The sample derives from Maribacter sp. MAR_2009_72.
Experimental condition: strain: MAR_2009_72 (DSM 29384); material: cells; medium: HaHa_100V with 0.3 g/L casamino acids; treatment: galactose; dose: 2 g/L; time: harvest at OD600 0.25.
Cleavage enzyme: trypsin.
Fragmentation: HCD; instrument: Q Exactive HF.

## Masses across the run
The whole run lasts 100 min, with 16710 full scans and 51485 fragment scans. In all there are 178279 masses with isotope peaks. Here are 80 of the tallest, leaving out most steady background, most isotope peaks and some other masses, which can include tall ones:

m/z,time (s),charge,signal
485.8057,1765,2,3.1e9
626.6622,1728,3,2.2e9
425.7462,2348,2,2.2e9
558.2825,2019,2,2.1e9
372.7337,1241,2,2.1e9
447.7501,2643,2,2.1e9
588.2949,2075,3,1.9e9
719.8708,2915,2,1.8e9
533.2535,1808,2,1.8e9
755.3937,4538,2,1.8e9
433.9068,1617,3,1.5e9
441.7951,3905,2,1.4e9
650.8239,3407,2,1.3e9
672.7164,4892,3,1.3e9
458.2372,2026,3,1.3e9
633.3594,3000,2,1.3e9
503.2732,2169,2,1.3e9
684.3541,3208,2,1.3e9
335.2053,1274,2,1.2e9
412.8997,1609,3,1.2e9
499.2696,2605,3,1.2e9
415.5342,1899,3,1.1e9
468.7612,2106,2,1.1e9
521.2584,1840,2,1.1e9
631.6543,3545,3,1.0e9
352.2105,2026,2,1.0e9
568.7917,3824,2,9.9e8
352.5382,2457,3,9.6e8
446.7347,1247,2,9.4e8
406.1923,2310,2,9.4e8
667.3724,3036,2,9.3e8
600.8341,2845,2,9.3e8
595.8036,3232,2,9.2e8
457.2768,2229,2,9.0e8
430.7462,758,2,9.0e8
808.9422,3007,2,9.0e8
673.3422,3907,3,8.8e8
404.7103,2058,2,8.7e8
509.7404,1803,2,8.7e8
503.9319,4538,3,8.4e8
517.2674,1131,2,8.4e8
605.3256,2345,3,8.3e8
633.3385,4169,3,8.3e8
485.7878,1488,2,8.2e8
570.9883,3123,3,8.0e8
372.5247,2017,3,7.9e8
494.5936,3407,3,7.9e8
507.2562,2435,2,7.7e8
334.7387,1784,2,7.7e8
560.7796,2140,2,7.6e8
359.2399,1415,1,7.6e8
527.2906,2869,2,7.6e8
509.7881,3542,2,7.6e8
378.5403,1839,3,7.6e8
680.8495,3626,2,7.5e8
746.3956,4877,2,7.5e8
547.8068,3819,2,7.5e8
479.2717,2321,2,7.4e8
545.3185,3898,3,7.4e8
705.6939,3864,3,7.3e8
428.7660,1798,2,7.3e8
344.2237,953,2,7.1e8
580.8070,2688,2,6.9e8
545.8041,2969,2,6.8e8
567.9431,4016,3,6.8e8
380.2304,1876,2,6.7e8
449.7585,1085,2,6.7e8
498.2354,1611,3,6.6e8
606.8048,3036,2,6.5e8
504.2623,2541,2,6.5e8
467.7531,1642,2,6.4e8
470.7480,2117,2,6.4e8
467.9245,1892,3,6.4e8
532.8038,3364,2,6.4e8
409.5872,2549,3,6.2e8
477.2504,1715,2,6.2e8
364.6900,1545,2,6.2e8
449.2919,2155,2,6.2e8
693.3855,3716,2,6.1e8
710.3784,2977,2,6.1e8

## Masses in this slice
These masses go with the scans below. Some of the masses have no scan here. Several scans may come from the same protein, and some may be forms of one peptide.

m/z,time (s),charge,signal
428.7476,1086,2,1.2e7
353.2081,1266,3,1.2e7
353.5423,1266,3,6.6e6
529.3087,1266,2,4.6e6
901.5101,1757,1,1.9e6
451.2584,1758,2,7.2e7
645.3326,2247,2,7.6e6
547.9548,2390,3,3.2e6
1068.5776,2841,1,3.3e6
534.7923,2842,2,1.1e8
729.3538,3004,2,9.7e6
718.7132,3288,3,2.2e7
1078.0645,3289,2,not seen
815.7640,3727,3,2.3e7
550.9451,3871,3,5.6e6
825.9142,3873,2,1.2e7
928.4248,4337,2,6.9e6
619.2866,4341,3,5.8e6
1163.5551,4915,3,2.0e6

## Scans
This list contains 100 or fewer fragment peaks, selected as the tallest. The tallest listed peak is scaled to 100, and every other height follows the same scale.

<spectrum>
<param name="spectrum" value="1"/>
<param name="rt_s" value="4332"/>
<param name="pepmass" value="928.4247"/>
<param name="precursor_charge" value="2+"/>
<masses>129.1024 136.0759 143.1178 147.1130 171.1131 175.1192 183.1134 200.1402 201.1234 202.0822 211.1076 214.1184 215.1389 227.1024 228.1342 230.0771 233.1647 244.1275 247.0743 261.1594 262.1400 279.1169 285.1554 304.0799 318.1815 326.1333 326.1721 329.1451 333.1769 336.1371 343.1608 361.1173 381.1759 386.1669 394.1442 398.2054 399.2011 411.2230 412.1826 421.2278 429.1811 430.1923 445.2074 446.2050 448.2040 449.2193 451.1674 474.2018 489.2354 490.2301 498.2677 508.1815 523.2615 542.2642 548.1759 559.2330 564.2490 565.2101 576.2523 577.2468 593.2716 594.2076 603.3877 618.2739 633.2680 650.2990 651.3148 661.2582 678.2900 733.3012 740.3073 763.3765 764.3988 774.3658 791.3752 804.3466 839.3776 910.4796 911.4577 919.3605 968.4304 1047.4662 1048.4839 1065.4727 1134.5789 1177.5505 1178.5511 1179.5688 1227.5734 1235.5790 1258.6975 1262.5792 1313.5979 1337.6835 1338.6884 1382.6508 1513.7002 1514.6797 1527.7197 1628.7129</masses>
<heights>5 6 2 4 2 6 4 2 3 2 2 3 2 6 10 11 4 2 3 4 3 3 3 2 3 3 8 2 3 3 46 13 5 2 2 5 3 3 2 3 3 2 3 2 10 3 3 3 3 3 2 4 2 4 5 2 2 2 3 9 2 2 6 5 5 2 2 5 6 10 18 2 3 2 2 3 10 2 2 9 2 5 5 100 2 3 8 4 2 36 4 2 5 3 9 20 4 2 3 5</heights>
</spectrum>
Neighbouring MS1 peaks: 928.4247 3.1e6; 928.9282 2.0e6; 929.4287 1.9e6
Annotation: y1-H2O (129.10), imm. Y (136.08), int(GL-CO) (143.12), y1 (147.11), int(GL) (171.11), a2 (200.14), int(ND-CO) (202.08), b2-NH3 (211.11), int(PE) (227.10), b2 (228.13), int(ND) (230.08), y2-H2O (244.13), int(DM) (247.07), y2 (262.14), int(MF) (279.12), int(FGL) (318.18), b3-NH3 (326.13), int(PEV) (326.17), y3 (333.18), int(MFG) (336.14), b3 (343.16), int(NDM) (361.12), int(DMF) (394.14), y4-H2O (430.19), a4 (446.21), y4 (448.20), int(MFGL) (449.22), int(DMFG) (451.17), b4 (474.20), int(PEVY) (489.24), y5-H2O (559.23), y5 (577.25), int(PEVYE) (618.27), a6 (650.30), b6-NH3 (661.26), b6 (678.29), int(PEVYED) (733.30), y6 (740.31), a7 (763.38), b7 (791.38), y7 (839.38), y9-H2O (1047.47), y9 (1065.47), y10 (1178.55), y11 (1235.58), b11-NH3 (1262.58), y12 (1382.65), y13 (1513.70), y14 (1628.71)
Assignment: INDMFGLPEVYEDADK (prob. 99%)
Source protein: Energy-dependent translational throttle protein EttA (ettA, A0A1H4QLP4, Maribacter dokdonensis)

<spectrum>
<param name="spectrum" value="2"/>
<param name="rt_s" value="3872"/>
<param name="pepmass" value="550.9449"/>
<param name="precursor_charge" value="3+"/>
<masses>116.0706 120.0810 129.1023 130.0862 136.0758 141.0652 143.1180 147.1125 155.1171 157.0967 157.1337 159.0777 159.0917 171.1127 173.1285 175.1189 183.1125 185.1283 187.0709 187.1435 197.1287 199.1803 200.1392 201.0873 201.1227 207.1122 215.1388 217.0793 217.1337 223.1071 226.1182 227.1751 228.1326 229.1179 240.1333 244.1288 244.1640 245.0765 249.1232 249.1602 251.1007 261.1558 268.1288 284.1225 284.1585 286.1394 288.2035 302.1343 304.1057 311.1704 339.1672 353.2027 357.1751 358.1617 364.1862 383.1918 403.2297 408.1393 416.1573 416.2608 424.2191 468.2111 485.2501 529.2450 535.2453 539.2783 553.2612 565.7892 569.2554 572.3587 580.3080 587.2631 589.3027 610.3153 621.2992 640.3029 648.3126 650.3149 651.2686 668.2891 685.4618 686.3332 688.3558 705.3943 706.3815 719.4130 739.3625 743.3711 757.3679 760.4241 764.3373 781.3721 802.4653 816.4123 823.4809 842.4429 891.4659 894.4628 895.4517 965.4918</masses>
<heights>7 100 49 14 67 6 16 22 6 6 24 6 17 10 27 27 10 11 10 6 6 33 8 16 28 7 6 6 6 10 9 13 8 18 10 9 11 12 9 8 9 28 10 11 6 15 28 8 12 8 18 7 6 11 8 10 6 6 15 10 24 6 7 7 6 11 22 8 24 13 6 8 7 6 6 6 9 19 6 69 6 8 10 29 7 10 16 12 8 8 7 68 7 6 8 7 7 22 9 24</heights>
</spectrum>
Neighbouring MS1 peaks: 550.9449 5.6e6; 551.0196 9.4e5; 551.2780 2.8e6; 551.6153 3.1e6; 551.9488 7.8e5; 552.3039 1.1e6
Annotation: y1-H2O (129.10), y1-NH3 (130.09), imm. Y (136.08), y1 (147.11), a2 (159.08), b2 (187.07), int(GVA) (228.13), y2-NH3 (244.13), y2 (261.16), b3-H2O (268.13), int(AET-H2O) (284.12), b3 (286.14), int(AET) (302.13), b4-H2O (339.17), b4 (357.18), int(LDE) (358.16), int(DEY) (408.14), y3 (424.22), b5-H2O (468.21), y4-H2O (535.25), y4 (553.26), b6-H2O (569.26), b6 (587.26), y5-NH3 (651.27), y5 (668.29), b7 (686.33), b8-H2O (739.36), b8 (757.37), y6-NH3 (764.34), y6 (781.37), y7 (894.46), y8 (965.49)
Assignment: EGVAETVAILDEYNK (prob. 99%)
Source protein: Energy-dependent translational throttle protein EttA (ettA, A0A1H4QLP4, Maribacter dokdonensis)

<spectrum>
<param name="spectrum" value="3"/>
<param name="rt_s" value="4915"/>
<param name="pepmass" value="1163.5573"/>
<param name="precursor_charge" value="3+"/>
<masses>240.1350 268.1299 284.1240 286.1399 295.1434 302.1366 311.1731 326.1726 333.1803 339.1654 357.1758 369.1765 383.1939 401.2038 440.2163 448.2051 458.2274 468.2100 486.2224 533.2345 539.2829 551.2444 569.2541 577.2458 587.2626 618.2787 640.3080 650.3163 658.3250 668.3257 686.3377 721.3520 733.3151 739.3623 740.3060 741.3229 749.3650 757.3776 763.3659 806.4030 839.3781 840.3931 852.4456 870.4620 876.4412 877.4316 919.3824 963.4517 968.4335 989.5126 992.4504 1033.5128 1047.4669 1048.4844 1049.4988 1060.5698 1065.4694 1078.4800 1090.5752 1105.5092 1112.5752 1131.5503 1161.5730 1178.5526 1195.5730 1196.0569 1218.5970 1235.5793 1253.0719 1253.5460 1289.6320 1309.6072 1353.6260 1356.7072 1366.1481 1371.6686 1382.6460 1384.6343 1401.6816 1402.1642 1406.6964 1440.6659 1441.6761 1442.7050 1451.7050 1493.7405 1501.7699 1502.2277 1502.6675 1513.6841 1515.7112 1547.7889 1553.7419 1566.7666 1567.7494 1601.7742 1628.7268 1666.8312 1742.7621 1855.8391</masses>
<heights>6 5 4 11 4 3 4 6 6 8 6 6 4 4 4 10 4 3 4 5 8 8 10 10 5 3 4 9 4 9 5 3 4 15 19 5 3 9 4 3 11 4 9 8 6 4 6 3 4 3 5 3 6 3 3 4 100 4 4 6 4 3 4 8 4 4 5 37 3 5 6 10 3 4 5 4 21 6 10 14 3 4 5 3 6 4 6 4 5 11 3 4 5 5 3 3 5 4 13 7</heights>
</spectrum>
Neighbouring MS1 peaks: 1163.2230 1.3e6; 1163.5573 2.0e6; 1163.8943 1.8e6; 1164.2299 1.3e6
Annotation: b3-H2O (268.13), int(AET-H2O) (284.12), b3 (286.14), int(AET) (302.14), int(PEV) (326.17), y3 (333.18), b4-H2O (339.17), b4 (357.18), int(VAET) (401.20), y4 (448.21), a5 (458.23), b5-H2O (468.21), b5 (486.22), y9 2+ (533.23), b6-H2O (569.25), y5 (577.25), b6 (587.26), int(PEVYE) (618.28), b7-H2O (668.33), b7 (686.34), b8-H2O (739.36), y6 (740.31), b8 (757.38), y7 (839.38), b9-H2O (852.45), b9 (870.46), y8 (968.43), y9-H2O (1047.47), y18 2+ (1049.50), y9 (1065.47), y10 (1178.55), y11 (1235.58), y21 2+ (1253.07), y22 2+ (1309.61), y23 2+ (1366.15), y12 (1382.65), y24 2+ (1401.68), y25-NH3 2+ (1442.71), y13 (1513.68), y28 2+ (1601.77), y14 (1628.73), y15 (1742.76), y16 (1855.84)
Assignment: EGVAETVAILDEYNKINDMFGLPEVYEDADK at M+1 (prob. 99%)
Source protein: Energy-dependent translational throttle protein EttA (ettA, A0A1H4QLP4, Maribacter dokdonensis)

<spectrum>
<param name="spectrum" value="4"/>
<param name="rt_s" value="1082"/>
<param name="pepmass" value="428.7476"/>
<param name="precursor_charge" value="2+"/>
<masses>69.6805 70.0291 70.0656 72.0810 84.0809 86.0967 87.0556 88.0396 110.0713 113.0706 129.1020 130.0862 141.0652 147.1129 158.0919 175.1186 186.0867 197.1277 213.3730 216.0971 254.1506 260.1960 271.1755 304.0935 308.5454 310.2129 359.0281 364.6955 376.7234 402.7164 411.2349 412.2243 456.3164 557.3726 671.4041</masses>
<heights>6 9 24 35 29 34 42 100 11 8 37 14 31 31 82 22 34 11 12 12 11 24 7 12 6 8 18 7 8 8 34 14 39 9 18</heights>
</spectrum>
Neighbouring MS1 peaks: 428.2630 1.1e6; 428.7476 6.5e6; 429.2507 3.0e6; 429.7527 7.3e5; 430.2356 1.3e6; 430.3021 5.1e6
Annotation: imm. P (70.07), imm. V (72.08), imm. K-NH3 (84.08), imm. L/I (86.10), a1 (87.06), y1-H2O (129.10), y1-NH3 (130.09), y1 (147.11), a2 (158.09), b2 (186.09), int(PV) (197.13), int(NT) (216.10), y2 (260.20), int(PVL) (310.21), y4 (456.32), y6 (671.40)
Assignment: NANTPVLK (prob. 90%)
Source protein: Energy-dependent translational throttle protein EttA (ettA, A0A1H4QLP4, Maribacter dokdonensis)

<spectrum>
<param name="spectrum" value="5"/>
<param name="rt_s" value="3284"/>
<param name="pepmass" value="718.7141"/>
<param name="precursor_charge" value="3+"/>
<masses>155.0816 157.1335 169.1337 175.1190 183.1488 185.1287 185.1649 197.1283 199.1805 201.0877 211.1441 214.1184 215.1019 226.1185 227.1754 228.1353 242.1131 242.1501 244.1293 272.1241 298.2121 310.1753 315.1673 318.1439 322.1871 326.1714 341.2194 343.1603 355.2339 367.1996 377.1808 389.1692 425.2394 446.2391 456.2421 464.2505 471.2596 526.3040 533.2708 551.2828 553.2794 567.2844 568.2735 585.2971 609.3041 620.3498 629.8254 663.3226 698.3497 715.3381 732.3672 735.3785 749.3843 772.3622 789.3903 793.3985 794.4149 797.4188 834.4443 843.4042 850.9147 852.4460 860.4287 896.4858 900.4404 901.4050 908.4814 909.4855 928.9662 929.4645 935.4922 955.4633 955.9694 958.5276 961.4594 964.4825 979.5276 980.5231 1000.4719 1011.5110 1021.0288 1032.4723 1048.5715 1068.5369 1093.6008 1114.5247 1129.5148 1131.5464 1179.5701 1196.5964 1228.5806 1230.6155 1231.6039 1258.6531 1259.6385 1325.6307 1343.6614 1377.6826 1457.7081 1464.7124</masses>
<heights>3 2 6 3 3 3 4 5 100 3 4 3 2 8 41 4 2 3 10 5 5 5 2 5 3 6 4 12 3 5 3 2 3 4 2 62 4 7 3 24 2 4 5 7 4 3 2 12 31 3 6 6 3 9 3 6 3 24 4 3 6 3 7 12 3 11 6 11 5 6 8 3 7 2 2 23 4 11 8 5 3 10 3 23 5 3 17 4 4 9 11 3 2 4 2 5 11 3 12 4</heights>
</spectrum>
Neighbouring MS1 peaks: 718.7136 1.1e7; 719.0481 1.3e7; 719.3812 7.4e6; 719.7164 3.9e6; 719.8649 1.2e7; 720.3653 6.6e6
Annotation: int(PG) (155.08), int(IA-CO) (157.13), int(IA) (185.13), a2 (199.18), int(VD) (215.10), b2 (227.18), int(AGV) (228.14), int(SPG) (242.11), int(IAG) (242.15), int(DK) (244.13), int(GVD) (272.12), b3 (298.21), y2 (310.18), int(PGY) (318.14), int(IAGV) (341.22), int(AGVD) (343.16), b4 (355.23), y3 (367.20), y4-H2O (446.24), y4 (464.25), b9-NH3 2+ (471.26), y5-H2O (533.27), y5 (551.28), b12 2+ (629.83), y12-H2O 2+ (663.32), y6 (698.35), y14 2+ (793.40), y7 (797.42), y15 2+ (850.91), y8 (896.49), y17 2+ (928.97), y17 2+ isotope (929.46), y18-NH3 2+ (955.97), b9 (958.53), y18 2+ (964.48), y9 (1011.51), y19 2+ (1021.03), y10 (1068.54), y11-NH3 (1179.57), y11 (1196.60), b12 (1258.65), y12 (1343.66), y13 (1457.71)
Assignment: IIAGVDKNFQGDVVFSPGYK (prob. 99%)
Source protein: Energy-dependent translational throttle protein EttA (ettA, A0A1H4QLP4, Maribacter dokdonensis)

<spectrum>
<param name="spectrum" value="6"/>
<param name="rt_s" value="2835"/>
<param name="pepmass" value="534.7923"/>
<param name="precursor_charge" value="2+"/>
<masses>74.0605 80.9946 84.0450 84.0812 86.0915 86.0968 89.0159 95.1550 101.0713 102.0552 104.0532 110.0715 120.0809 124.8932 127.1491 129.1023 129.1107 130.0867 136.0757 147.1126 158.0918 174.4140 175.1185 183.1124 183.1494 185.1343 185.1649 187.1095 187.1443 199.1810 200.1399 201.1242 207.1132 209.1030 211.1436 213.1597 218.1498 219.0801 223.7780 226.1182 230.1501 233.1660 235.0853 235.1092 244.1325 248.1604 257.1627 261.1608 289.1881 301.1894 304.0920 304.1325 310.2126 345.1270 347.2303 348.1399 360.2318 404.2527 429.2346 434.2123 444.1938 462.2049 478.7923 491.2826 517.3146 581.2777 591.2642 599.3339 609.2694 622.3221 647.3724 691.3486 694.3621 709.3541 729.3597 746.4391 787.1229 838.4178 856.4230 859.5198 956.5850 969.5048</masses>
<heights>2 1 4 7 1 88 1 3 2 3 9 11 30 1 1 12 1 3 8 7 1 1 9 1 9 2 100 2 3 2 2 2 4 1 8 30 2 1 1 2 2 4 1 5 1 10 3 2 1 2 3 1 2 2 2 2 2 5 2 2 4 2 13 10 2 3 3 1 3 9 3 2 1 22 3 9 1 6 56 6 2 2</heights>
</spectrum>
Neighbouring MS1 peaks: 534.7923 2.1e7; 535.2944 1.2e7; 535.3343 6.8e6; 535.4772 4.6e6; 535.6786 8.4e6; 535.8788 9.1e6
Annotation: imm. T (74.06), imm. K-NH3 (84.08), imm. L/I (86.10), imm. M (104.05), imm. F (120.08), y1-H2O (129.10), y1-NH3 (130.09), y1 (147.11), int(VT-H2O) (183.11), a2 (185.16), int(VT) (201.12), int(FS-CO) (207.11), b2 (213.16), int(SM) (219.08), y2-H2O (230.15), int(IF-CO) (233.17), int(FS) (235.11), y2 (248.16), int(IF) (261.16), y3 (347.23), b3 (360.23), y4 (404.25), y5 (491.28), y6 (622.32), y7-H2O (691.35), y7 (709.35), y8-H2O (838.42), y8 (856.42), y9 (969.50)
Assignment: VIFSMSGVTK (prob. 99%)
Source protein: Energy-dependent translational throttle protein EttA (ettA, A0A1H4QLP4, Maribacter dokdonensis)

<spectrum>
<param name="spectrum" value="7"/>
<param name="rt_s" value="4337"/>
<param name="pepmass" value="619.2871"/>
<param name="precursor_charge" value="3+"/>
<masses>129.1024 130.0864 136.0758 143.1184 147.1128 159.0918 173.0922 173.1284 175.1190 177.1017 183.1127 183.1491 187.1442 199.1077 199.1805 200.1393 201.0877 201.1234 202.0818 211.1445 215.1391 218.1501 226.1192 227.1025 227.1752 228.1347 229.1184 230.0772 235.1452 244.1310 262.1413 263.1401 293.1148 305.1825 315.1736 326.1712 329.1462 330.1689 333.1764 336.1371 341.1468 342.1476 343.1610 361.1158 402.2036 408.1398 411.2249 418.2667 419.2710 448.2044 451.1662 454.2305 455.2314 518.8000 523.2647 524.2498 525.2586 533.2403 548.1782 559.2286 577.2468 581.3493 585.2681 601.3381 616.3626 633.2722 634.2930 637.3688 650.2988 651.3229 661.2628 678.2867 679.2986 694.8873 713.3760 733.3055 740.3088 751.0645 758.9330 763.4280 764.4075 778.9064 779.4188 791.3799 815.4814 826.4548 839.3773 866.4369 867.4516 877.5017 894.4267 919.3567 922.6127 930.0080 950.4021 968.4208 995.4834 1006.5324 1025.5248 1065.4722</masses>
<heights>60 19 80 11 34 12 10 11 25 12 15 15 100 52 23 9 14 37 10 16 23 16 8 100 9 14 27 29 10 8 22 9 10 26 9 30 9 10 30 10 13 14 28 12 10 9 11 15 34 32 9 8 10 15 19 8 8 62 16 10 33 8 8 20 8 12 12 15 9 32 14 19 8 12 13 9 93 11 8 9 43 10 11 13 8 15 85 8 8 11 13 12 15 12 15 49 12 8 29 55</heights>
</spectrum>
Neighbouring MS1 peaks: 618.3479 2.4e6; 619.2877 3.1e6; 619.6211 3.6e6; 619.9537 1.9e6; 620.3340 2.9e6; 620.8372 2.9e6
The same neutral mass as scan 1, in a different charge state and at about the same time. Shared peaks include scan 1's y1, y2, y3, y4, y5, y6, y7 and y9.
Annotation: y1-H2O (129.10), y1-NH3 (130.09), imm. Y (136.08), y1 (147.11), a2 (200.14), b2 (228.13), y2-H2O (244.13), y2 (262.14), int(PEV) (326.17), y3 (333.18), int(MFG) (336.14), b3 (343.16), int(NDM) (361.12), int(YED) (408.14), y4 (448.20), int(DMFG) (451.17), y9 2+ (533.24), y5 (577.25), a6 (650.30), b6-NH3 (661.26), b6 (678.29), int(PEVYED) (733.31), y6 (740.31), b7 (791.38), y7 (839.38), y8-H2O (950.40), y8 (968.42), y9 (1065.47)
Assignment: INDMFGLPEVYEDADK (prob. 99%)
Source protein: Energy-dependent translational throttle protein EttA (ettA, A0A1H4QLP4, Maribacter dokdonensis)

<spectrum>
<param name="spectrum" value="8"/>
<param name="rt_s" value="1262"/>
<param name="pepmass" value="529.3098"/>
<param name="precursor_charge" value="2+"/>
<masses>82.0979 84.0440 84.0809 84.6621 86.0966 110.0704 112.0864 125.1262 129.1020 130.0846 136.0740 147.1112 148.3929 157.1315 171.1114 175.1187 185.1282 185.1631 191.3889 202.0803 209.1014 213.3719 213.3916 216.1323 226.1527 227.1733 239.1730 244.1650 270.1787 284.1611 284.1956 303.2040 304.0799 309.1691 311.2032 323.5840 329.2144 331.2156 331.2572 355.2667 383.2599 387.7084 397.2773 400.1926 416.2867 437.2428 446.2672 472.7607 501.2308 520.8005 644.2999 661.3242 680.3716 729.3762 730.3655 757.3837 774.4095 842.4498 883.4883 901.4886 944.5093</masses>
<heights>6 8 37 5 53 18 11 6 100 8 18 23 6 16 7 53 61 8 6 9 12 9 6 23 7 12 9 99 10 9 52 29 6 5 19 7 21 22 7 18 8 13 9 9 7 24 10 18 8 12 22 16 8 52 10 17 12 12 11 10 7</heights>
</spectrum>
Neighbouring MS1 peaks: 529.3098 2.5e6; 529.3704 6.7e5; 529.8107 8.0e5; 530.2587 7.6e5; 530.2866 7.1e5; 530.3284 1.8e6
Annotation: imm. E-H2O (84.04), imm. L/I (86.10), imm. R-NH3 (112.09), a2 (157.13), y1 (175.12), b2 (185.13), int(SGG) (202.08), b3 (284.20), y2 (331.22), y7 2+ (387.71), b4 (397.28), y8 2+ (437.24), y9 2+ (472.76), y6-NH3 (644.30), y6 (661.32), y7-NH3 (757.38), y7 (774.41), b9 (883.49), y9 (944.51)
Assignment: IAVLSGGERR (prob. 90%)
Source protein: a variant or close relative of Energy-dependent translational throttle protein EttA (ettA, A0A1H4QLP4, Maribacter dokdonensis)

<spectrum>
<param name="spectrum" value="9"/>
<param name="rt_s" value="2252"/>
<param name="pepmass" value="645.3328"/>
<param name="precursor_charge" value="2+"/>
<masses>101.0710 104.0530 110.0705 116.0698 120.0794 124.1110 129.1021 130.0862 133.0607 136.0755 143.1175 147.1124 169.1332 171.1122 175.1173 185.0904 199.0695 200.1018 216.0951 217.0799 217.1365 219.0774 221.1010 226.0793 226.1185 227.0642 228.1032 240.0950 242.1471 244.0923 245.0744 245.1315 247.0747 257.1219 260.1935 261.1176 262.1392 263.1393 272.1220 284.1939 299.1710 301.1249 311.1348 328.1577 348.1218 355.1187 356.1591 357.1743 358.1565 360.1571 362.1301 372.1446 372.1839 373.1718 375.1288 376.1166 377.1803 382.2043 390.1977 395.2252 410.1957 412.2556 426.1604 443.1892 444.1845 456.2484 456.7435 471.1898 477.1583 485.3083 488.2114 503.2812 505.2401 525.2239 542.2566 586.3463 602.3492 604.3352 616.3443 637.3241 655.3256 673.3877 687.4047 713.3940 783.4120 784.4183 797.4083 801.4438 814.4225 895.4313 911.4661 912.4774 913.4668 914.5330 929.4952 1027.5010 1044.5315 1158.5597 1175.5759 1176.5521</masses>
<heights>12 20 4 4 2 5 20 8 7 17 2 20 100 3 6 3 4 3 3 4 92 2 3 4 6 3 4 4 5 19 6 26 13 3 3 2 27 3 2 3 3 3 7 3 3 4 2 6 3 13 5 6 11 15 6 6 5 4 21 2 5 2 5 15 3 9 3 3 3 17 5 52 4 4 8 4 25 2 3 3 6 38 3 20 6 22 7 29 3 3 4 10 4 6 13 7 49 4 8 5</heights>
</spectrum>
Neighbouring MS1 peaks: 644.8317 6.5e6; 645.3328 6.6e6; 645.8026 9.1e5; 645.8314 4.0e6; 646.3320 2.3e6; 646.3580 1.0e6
Annotation: imm. Q (101.07), imm. M (104.05), y1-H2O (129.10), y1-NH3 (130.09), int(AV-CO) (143.12), y1 (147.11), int(AV) (171.11), int(QA) (200.10), a2 (217.14), int(MD-CO) (219.08), int(LQ) (242.15), int(DQ) (244.09), b2 (245.13), int(MD) (247.07), int(QQ) (257.12), y2 (262.14), int(AVL) (284.19), int(QAV) (299.17), int(LQD) (357.17), b3 (360.16), y3-H2O (372.18), y3-NH3 (373.17), y3 (390.20), int(QAVL) (412.26), int(DQQA) (443.19), y8-H2O 2+ (456.25), y8-NH3 2+ (456.74), b4-NH3 (471.19), b4 (488.21), y4 (503.28), y5 (602.35), y6 (673.39), y7-NH3 (784.42), y7 (801.44), y8-NH3 (912.48), y8 (929.50), y9-NH3 (1027.50), y9 (1044.53), y10 (1175.58)
Assignment: LMDQQAVLQDK at M+1 (prob. 99%)
Source protein: Energy-dependent translational throttle protein EttA (ettA, A0A1H4QLP4, Maribacter dokdonensis)

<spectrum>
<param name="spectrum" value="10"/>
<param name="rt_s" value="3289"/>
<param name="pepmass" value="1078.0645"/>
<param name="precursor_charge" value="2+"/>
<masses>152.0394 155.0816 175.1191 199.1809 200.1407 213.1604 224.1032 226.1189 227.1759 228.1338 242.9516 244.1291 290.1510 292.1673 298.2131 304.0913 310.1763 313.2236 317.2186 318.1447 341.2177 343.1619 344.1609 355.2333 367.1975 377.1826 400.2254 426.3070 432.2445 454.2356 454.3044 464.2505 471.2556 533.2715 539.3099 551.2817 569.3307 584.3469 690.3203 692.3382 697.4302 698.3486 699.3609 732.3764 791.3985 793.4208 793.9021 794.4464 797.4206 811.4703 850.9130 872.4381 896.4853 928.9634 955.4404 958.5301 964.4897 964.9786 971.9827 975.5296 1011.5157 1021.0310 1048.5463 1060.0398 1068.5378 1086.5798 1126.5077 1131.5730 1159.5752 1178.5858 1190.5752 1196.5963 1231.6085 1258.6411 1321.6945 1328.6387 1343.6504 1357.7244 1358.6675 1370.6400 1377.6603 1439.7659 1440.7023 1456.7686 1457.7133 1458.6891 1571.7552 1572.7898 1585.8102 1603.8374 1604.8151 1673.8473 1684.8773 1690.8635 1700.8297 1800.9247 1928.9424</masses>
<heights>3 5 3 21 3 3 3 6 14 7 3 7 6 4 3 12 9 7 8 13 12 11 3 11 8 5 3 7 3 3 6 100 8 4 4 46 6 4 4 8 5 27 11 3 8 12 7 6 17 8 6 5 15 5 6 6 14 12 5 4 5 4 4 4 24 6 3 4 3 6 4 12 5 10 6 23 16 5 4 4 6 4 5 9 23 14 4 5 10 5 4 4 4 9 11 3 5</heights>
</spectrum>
Annotation: int(PG) (155.08), a2 (199.18), b2 (227.18), int(AGV) (228.13), int(DK) (244.13), y2-H2O (292.17), b3 (298.21), y2 (310.18), int(PGY) (318.14), int(IAGV) (341.22), int(AGVD) (343.16), b4 (355.23), y3 (367.20), a5 (426.31), b5 (454.30), y4 (464.25), y5-H2O (533.27), y5 (551.28), b6 (569.33), b7 (697.43), y6 (698.35), b15-H2O 2+ (793.42), b15-NH3 2+ (793.90), b8-NH3 (794.45), y7 (797.42), b8 (811.47), y15 2+ (850.91), y8 (896.49), y17 2+ (928.96), b9 (958.53), y18 2+ (964.49), y9 (1011.52), y19 2+ (1021.03), y10 (1068.54), b10 (1086.58), y11-H2O (1178.59), y11 (1196.60), b12 (1258.64), y12 (1343.65), b13 (1357.72), b14-NH3 (1439.77), y13-NH3 (1440.70), b14 (1456.77), y13 (1457.71), y14 (1585.81), b15 (1603.84), b16-NH3 (1673.85), b16 (1690.86), y15 (1700.83)
Assignment: IIAGVDKNFQGDVVFSPGYK at M+1 (prob. 99%)
Source protein: Energy-dependent translational throttle protein EttA (ettA, A0A1H4QLP4, Maribacter dokdonensis)

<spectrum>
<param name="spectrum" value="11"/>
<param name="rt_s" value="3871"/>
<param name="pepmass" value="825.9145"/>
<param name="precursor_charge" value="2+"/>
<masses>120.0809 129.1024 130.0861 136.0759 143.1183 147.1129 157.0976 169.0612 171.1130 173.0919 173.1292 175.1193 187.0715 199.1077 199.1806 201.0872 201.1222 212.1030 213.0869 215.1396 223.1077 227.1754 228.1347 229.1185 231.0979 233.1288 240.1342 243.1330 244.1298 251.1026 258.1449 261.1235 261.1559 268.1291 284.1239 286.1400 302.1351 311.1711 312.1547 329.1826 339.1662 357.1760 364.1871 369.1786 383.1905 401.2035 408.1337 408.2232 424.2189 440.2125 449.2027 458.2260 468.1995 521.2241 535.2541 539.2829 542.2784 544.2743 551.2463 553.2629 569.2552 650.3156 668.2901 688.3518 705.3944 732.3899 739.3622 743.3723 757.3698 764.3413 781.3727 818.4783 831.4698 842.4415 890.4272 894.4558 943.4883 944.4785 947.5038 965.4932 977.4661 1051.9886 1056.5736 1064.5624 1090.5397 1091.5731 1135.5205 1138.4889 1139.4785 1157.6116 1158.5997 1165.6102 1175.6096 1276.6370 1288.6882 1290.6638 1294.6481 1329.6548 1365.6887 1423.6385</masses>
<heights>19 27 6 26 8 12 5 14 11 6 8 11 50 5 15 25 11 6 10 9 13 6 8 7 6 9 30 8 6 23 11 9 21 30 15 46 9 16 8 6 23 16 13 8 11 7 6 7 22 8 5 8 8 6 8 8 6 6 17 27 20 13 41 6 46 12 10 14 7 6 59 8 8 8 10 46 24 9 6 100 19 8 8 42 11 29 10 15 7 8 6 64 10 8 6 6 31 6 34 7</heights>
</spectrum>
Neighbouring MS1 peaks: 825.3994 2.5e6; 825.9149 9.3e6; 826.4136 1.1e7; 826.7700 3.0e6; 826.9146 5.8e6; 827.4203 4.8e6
Same neutral mass as scan 2, in a different charge state and at about the same time. The peaks in common include scan 2's y1, y2, y3, y4, y5, y6, y7 and y8.
Annotation: y1-H2O (129.10), y1-NH3 (130.09), imm. Y (136.08), int(VA-CO) (143.12), y1 (147.11), int(GV) (157.10), b2-H2O (169.06), int(VA) (171.11), int(AE-CO) (173.09), int(TV-CO) (173.13), b2 (187.07), int(IL-CO) (199.18), int(AE) (201.09), int(TV) (201.12), int(ET-H2O) (213.09), int(IL) (227.18), int(GVA) (228.13), int(LD) (229.12), int(ET) (231.10), y2-NH3 (244.13), a3 (258.14), y2 (261.16), b3-H2O (268.13), int(AET-H2O) (284.12), b3 (286.14), int(AET) (302.14), a4 (329.18), b4-H2O (339.17), b4 (357.18), int(VAET) (401.20), y3 (424.22), int(LDEY) (521.22), y4-H2O (535.25), y4 (553.26), b6-H2O (569.26), y5 (668.29), b8-H2O (739.36), b8 (757.37), y6-NH3 (764.34), y6 (781.37), y7 (894.46), y8 (965.49), y9 (1064.56), y10 (1165.61), y11-H2O (1276.64), y11 (1294.65), y12 (1365.69)
Assignment: EGVAETVAILDEYNK (prob. 99%)
Source protein: Energy-dependent translational throttle protein EttA (ettA, A0A1H4QLP4, Maribacter dokdonensis)
Probable second peptide in the scan: TPYSLISGGDGSALWK, charge 2, m/z 826.42; its peaks: b2 (199.11), b4 (449.20), y10 (977.47), b12 (1135.52), y13 (1290.66)

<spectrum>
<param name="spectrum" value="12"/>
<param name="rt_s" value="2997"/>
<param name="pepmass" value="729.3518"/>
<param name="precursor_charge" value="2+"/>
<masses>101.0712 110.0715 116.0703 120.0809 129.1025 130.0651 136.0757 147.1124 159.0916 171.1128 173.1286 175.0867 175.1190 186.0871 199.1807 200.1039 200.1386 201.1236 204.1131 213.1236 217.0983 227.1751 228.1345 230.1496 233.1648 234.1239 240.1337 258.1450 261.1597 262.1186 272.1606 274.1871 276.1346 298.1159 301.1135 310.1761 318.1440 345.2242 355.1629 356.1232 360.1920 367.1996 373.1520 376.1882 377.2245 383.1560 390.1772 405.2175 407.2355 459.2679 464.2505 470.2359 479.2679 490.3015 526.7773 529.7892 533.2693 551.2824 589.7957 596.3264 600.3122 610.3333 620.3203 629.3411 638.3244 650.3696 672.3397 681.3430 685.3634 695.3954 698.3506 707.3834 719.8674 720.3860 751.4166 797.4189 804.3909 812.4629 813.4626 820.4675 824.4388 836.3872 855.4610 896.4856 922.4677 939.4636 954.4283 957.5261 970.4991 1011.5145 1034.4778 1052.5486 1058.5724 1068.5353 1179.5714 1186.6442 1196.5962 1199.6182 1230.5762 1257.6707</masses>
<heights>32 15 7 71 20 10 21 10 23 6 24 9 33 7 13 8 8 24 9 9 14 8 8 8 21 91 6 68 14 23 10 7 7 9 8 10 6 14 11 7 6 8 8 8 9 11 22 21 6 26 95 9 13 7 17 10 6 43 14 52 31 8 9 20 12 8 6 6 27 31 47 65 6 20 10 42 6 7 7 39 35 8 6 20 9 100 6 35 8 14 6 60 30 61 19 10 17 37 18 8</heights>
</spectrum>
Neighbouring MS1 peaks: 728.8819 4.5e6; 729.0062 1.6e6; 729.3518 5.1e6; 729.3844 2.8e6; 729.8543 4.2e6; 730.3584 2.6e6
Compared with scan 5, this peptide measures about 696.43 Da lighter. Recurring here: scan 5's y4, y5, y6, y7, y8, y9, y10 and y11.
Annotation: imm. Q (101.07), imm. F (120.08), y1-H2O (129.10), imm. Y (136.08), y1 (147.11), a2 (234.12), b2 (262.12), int(QGD) (301.11), y2 (310.18), int(PGY) (318.14), y3 (367.20), b3-NH3 (373.15), b3 (390.18), y4 (464.25), y5-H2O (533.27), y5 (551.28), y11-H2O 2+ (589.80), y12 2+ (672.34), y6 (698.35), y7 (797.42), y8 (896.49), y9 (1011.51), y10 (1068.54), y11-NH3 (1179.57), y11 (1196.60)
Assignment: NFQGDVVFSPGYK (prob. 90%)
Source protein: Energy-dependent translational throttle protein EttA (ettA, A0A1H4QLP4, Maribacter dokdonensis)

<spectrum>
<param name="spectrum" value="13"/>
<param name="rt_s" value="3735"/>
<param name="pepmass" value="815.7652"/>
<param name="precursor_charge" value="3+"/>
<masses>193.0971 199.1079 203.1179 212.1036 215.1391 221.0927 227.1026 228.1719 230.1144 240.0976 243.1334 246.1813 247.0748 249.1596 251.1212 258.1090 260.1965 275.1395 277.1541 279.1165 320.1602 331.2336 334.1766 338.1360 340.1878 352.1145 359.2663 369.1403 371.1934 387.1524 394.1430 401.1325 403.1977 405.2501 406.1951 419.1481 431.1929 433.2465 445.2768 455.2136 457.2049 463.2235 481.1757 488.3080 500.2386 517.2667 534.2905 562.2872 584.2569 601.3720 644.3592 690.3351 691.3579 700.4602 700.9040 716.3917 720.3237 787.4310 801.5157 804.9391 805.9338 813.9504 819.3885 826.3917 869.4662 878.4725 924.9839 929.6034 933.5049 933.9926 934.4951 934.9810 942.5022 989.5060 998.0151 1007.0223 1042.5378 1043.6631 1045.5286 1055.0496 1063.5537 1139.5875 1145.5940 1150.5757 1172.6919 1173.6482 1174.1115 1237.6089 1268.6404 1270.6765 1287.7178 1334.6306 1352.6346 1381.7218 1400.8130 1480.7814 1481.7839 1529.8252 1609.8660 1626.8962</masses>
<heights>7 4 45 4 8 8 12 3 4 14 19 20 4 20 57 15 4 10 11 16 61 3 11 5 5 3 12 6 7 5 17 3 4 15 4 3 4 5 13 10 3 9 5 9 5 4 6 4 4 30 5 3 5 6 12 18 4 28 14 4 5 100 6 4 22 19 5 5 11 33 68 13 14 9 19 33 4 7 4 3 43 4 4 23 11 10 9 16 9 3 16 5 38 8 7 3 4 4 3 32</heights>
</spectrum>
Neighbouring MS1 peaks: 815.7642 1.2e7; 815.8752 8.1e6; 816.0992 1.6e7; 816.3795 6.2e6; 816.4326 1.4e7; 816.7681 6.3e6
Annotation: int(GY-CO) (193.10), int(EP-CO) (199.11), int(LE-CO) (215.14), int(GY) (221.09), int(EP) (227.10), y2-H2O (228.17), int(EQ-CO) (230.11), int(EQ-H2O) (240.10), int(LE) (243.13), y2 (246.18), int(YL-CO) (249.16), int(EQ) (258.11), int(YL) (277.15), b3 (320.16), int(GYL) (334.18), int(PEL) (340.19), y3 (359.27), int(EQE-H2O) (369.14), int(LEQ) (371.19), int(EQE) (387.15), a4 (405.25), int(YLE) (406.20), b4 (433.25), int(PELD) (455.21), y4 (488.31), int(LEQE) (500.24), a5 (534.29), b5 (562.29), int(PELDE) (584.26), y11 2+ (644.36), y6 (700.46), y12 2+ (700.90), y7 (801.52), y14-H2O 2+ (804.94), y14 2+ (813.95), b7 (819.39), y15-H2O 2+ (869.47), y15 2+ (878.47), y8 (929.60), y16-H2O 2+ (933.50), y16-NH3 2+ (933.99), y16 2+ (942.50), y17-H2O 2+ (998.02), y17 2+ (1007.02), y18-NH3 2+ (1055.05), y10 (1172.69), y11 (1287.72), y14-NH3 (1609.87), y14 (1626.90)
Assignment: VGYLEQEPELDENKTVLEIVK (prob. 99%)
Source protein: Energy-dependent translational throttle protein EttA (ettA, A0A1H4QLP4, Maribacter dokdonensis)
Probable second peptide in the scan: FMDSSEFADGVNALK, charge 2, m/z 815.88; its peaks: y2 (260.20), b2 (279.12), y3 (331.23), b3 (394.14), y4 (445.28), b4 (481.18), y7 (716.39), y8 (787.43), y9 (934.50), y11 (1150.58), y12 (1237.61), y13 (1352.63)

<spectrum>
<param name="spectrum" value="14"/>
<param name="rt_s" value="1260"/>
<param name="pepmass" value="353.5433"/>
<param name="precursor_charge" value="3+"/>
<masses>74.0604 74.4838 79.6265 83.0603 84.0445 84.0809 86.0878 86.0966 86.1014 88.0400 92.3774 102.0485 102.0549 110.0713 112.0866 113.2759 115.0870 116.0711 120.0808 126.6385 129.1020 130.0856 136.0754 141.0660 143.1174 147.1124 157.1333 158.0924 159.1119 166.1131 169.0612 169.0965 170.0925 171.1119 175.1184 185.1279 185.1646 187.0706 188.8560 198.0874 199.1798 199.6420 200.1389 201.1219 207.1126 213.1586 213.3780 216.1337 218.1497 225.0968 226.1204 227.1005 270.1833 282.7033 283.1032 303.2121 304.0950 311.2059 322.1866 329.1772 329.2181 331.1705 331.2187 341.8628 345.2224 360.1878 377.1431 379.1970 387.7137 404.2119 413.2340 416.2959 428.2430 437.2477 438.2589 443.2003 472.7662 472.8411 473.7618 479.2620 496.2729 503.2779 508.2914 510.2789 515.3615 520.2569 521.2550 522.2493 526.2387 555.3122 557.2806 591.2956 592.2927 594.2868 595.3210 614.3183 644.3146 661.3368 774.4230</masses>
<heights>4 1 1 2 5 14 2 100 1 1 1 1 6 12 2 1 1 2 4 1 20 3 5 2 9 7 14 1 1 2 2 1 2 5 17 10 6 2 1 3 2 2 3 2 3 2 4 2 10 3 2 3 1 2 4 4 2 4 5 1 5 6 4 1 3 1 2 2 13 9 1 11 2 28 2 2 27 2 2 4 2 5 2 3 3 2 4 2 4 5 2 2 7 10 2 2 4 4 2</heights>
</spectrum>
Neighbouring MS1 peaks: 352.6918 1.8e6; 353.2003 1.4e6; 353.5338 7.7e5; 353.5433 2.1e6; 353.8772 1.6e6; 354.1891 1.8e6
Annotation: imm. E-H2O (84.04), imm. L/I (86.10), imm. E (102.05), imm. R-NH3 (112.09), int(AV-CO) (143.12), a2 (157.13), y1-NH3 (158.09), y2 2+ (166.11), int(GE-H2O) (169.06), int(AV) (171.11), y1 (175.12), b2 (185.13), int(VL-CO) (185.16), int(GE) (187.07), int(LS) (201.12), int(VL) (213.16), y6 2+ (331.17), y2 (331.22), y7-NH3 2+ (379.20), y7 2+ (387.71), y8-H2O 2+ (428.24), y8 2+ (437.25), y9 2+ (472.77), y5-NH3 (557.28), y6-NH3 (644.31), y6 (661.34), y7 (774.42)
Assignment: IAVLSGGERR at M+1 (prob. 99%)
Source protein: a variant or close relative of Energy-dependent translational throttle protein EttA (ettA, A0A1H4QLP4, Maribacter dokdonensis)

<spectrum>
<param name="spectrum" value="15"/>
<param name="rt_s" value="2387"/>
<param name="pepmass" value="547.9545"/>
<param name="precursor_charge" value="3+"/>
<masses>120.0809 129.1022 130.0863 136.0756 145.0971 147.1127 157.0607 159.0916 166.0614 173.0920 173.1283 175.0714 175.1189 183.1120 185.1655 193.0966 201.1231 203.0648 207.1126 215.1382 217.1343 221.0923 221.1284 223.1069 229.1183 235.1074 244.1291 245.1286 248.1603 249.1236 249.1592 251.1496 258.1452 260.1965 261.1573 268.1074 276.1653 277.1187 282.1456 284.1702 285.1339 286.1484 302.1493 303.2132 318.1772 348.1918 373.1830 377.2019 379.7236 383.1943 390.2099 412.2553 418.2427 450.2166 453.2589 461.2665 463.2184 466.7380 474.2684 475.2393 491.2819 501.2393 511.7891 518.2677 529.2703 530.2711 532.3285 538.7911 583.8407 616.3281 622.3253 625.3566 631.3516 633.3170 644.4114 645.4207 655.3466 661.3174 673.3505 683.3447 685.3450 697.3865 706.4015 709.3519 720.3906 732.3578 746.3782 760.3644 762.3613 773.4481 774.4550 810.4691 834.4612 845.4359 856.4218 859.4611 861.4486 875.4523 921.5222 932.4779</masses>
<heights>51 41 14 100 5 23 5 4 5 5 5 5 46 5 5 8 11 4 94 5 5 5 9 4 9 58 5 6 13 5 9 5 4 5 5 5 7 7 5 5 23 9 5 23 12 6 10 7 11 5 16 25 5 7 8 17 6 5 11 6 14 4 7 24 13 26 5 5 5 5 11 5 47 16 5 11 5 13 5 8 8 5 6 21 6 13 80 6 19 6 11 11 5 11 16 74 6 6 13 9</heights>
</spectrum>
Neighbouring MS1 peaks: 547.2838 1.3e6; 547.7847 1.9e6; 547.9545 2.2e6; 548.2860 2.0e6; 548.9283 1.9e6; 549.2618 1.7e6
Compared with scan 6, the neutral mass is about 573.27 Da heavier. Shared peaks include scan 6's y1, y2, y5, y6, y7 and y8.
Annotation: imm. F (120.08), y1-H2O (129.10), y1-NH3 (130.09), y1 (147.11), a2 (175.07), b2 (203.06), y2 (248.16), y5 (491.28), y6 (622.33), b6-H2O (655.35), b6 (673.35), y7 (709.35), y8 (856.42)
Assignment: SDDKKVIFSMSGVTK (prob. 90%)
Source protein: Energy-dependent translational throttle protein EttA (ettA, A0A1H4QLP4, Maribacter dokdonensis)
Probable second peptide in the scan: AYLDLQNTR, charge 2, m/z 547.28; its peaks: y1 (175.12), b2 (235.11), y2 (276.17), b3 (348.19), y3 (390.21), b4 (463.22), y4 (518.27), y5 (631.35), y6 (746.38), y7 (859.46)

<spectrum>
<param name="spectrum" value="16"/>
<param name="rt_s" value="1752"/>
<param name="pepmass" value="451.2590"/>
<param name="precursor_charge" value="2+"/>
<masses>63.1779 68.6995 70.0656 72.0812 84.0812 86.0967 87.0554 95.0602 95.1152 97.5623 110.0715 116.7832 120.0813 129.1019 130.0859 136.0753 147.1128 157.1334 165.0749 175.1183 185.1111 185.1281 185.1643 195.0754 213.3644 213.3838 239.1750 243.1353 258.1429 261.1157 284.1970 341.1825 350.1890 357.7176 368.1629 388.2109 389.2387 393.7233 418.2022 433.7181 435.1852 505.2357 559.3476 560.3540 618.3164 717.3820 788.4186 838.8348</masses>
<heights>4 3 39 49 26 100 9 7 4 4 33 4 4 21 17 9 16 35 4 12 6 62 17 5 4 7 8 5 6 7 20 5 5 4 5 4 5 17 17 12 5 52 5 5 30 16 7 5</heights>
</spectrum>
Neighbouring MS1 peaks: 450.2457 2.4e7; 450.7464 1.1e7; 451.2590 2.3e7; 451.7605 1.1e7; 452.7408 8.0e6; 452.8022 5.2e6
Against scan 8, the neutral mass is about 156.10 Da lighter. The peaks in common include that scan's b2, b3 and y1. Moved by the same mass: scan 8's y6 to 505.24 (y5 here), y7 to 618.32 (y6 here), y9 to 788.42 (y8 here).
Annotation: imm. V (72.08), imm. L/I (86.10), a2 (157.13), y1 (175.12), b2 (185.13), int(LSG) (258.14), b3 (284.20), y7-H2O 2+ (350.19), y4 (418.20), y5 (505.24), y6 (618.32), y7 (717.38), y8 (788.42)
Assignment: IAVLSGGER (prob. 99%)
Source protein: a variant or close relative of Energy-dependent translational throttle protein EttA (ettA, A0A1H4QLP4, Maribacter dokdonensis)

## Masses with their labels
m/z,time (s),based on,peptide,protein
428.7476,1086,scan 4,NANTPVLK,ettA
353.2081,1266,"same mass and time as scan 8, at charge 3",IAVLSGGERR,a variant or close relative of ettA
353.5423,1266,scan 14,IAVLSGGERR at M+1,a variant or close relative of ettA
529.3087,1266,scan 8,IAVLSGGERR,a variant or close relative of ettA
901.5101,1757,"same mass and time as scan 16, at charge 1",IAVLSGGER,a variant or close relative of ettA
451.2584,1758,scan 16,IAVLSGGER,a variant or close relative of ettA
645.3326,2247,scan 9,LMDQQAVLQDK at M+1,ettA
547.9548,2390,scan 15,SDDKKVIFSMSGVTK,ettA
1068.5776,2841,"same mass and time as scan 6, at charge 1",VIFSMSGVTK,ettA
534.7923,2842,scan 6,VIFSMSGVTK,ettA
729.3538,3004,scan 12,NFQGDVVFSPGYK,ettA
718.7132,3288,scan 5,IIAGVDKNFQGDVVFSPGYK,ettA
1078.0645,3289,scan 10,IIAGVDKNFQGDVVFSPGYK at M+1,ettA
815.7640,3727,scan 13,VGYLEQEPELDENKTVLEIVK,ettA
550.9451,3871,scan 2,EGVAETVAILDEYNK,ettA
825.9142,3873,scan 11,EGVAETVAILDEYNK,ettA
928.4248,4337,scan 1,INDMFGLPEVYEDADK,ettA
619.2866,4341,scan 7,INDMFGLPEVYEDADK,ettA
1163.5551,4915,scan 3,EGVAETVAILDEYNKINDMFGLPEVYEDADK at M+1,ettA

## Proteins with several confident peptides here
- Scans 1, 2, 3, 4, 5, 6, 7, 8, 9, 10, 11, 12, 13, 14, 15 and 16: 12 peptides of Energy-dependent translational throttle protein EttA (ettA, A0A1H4QLP4, Maribacter dokdonensis) or of its close relatives.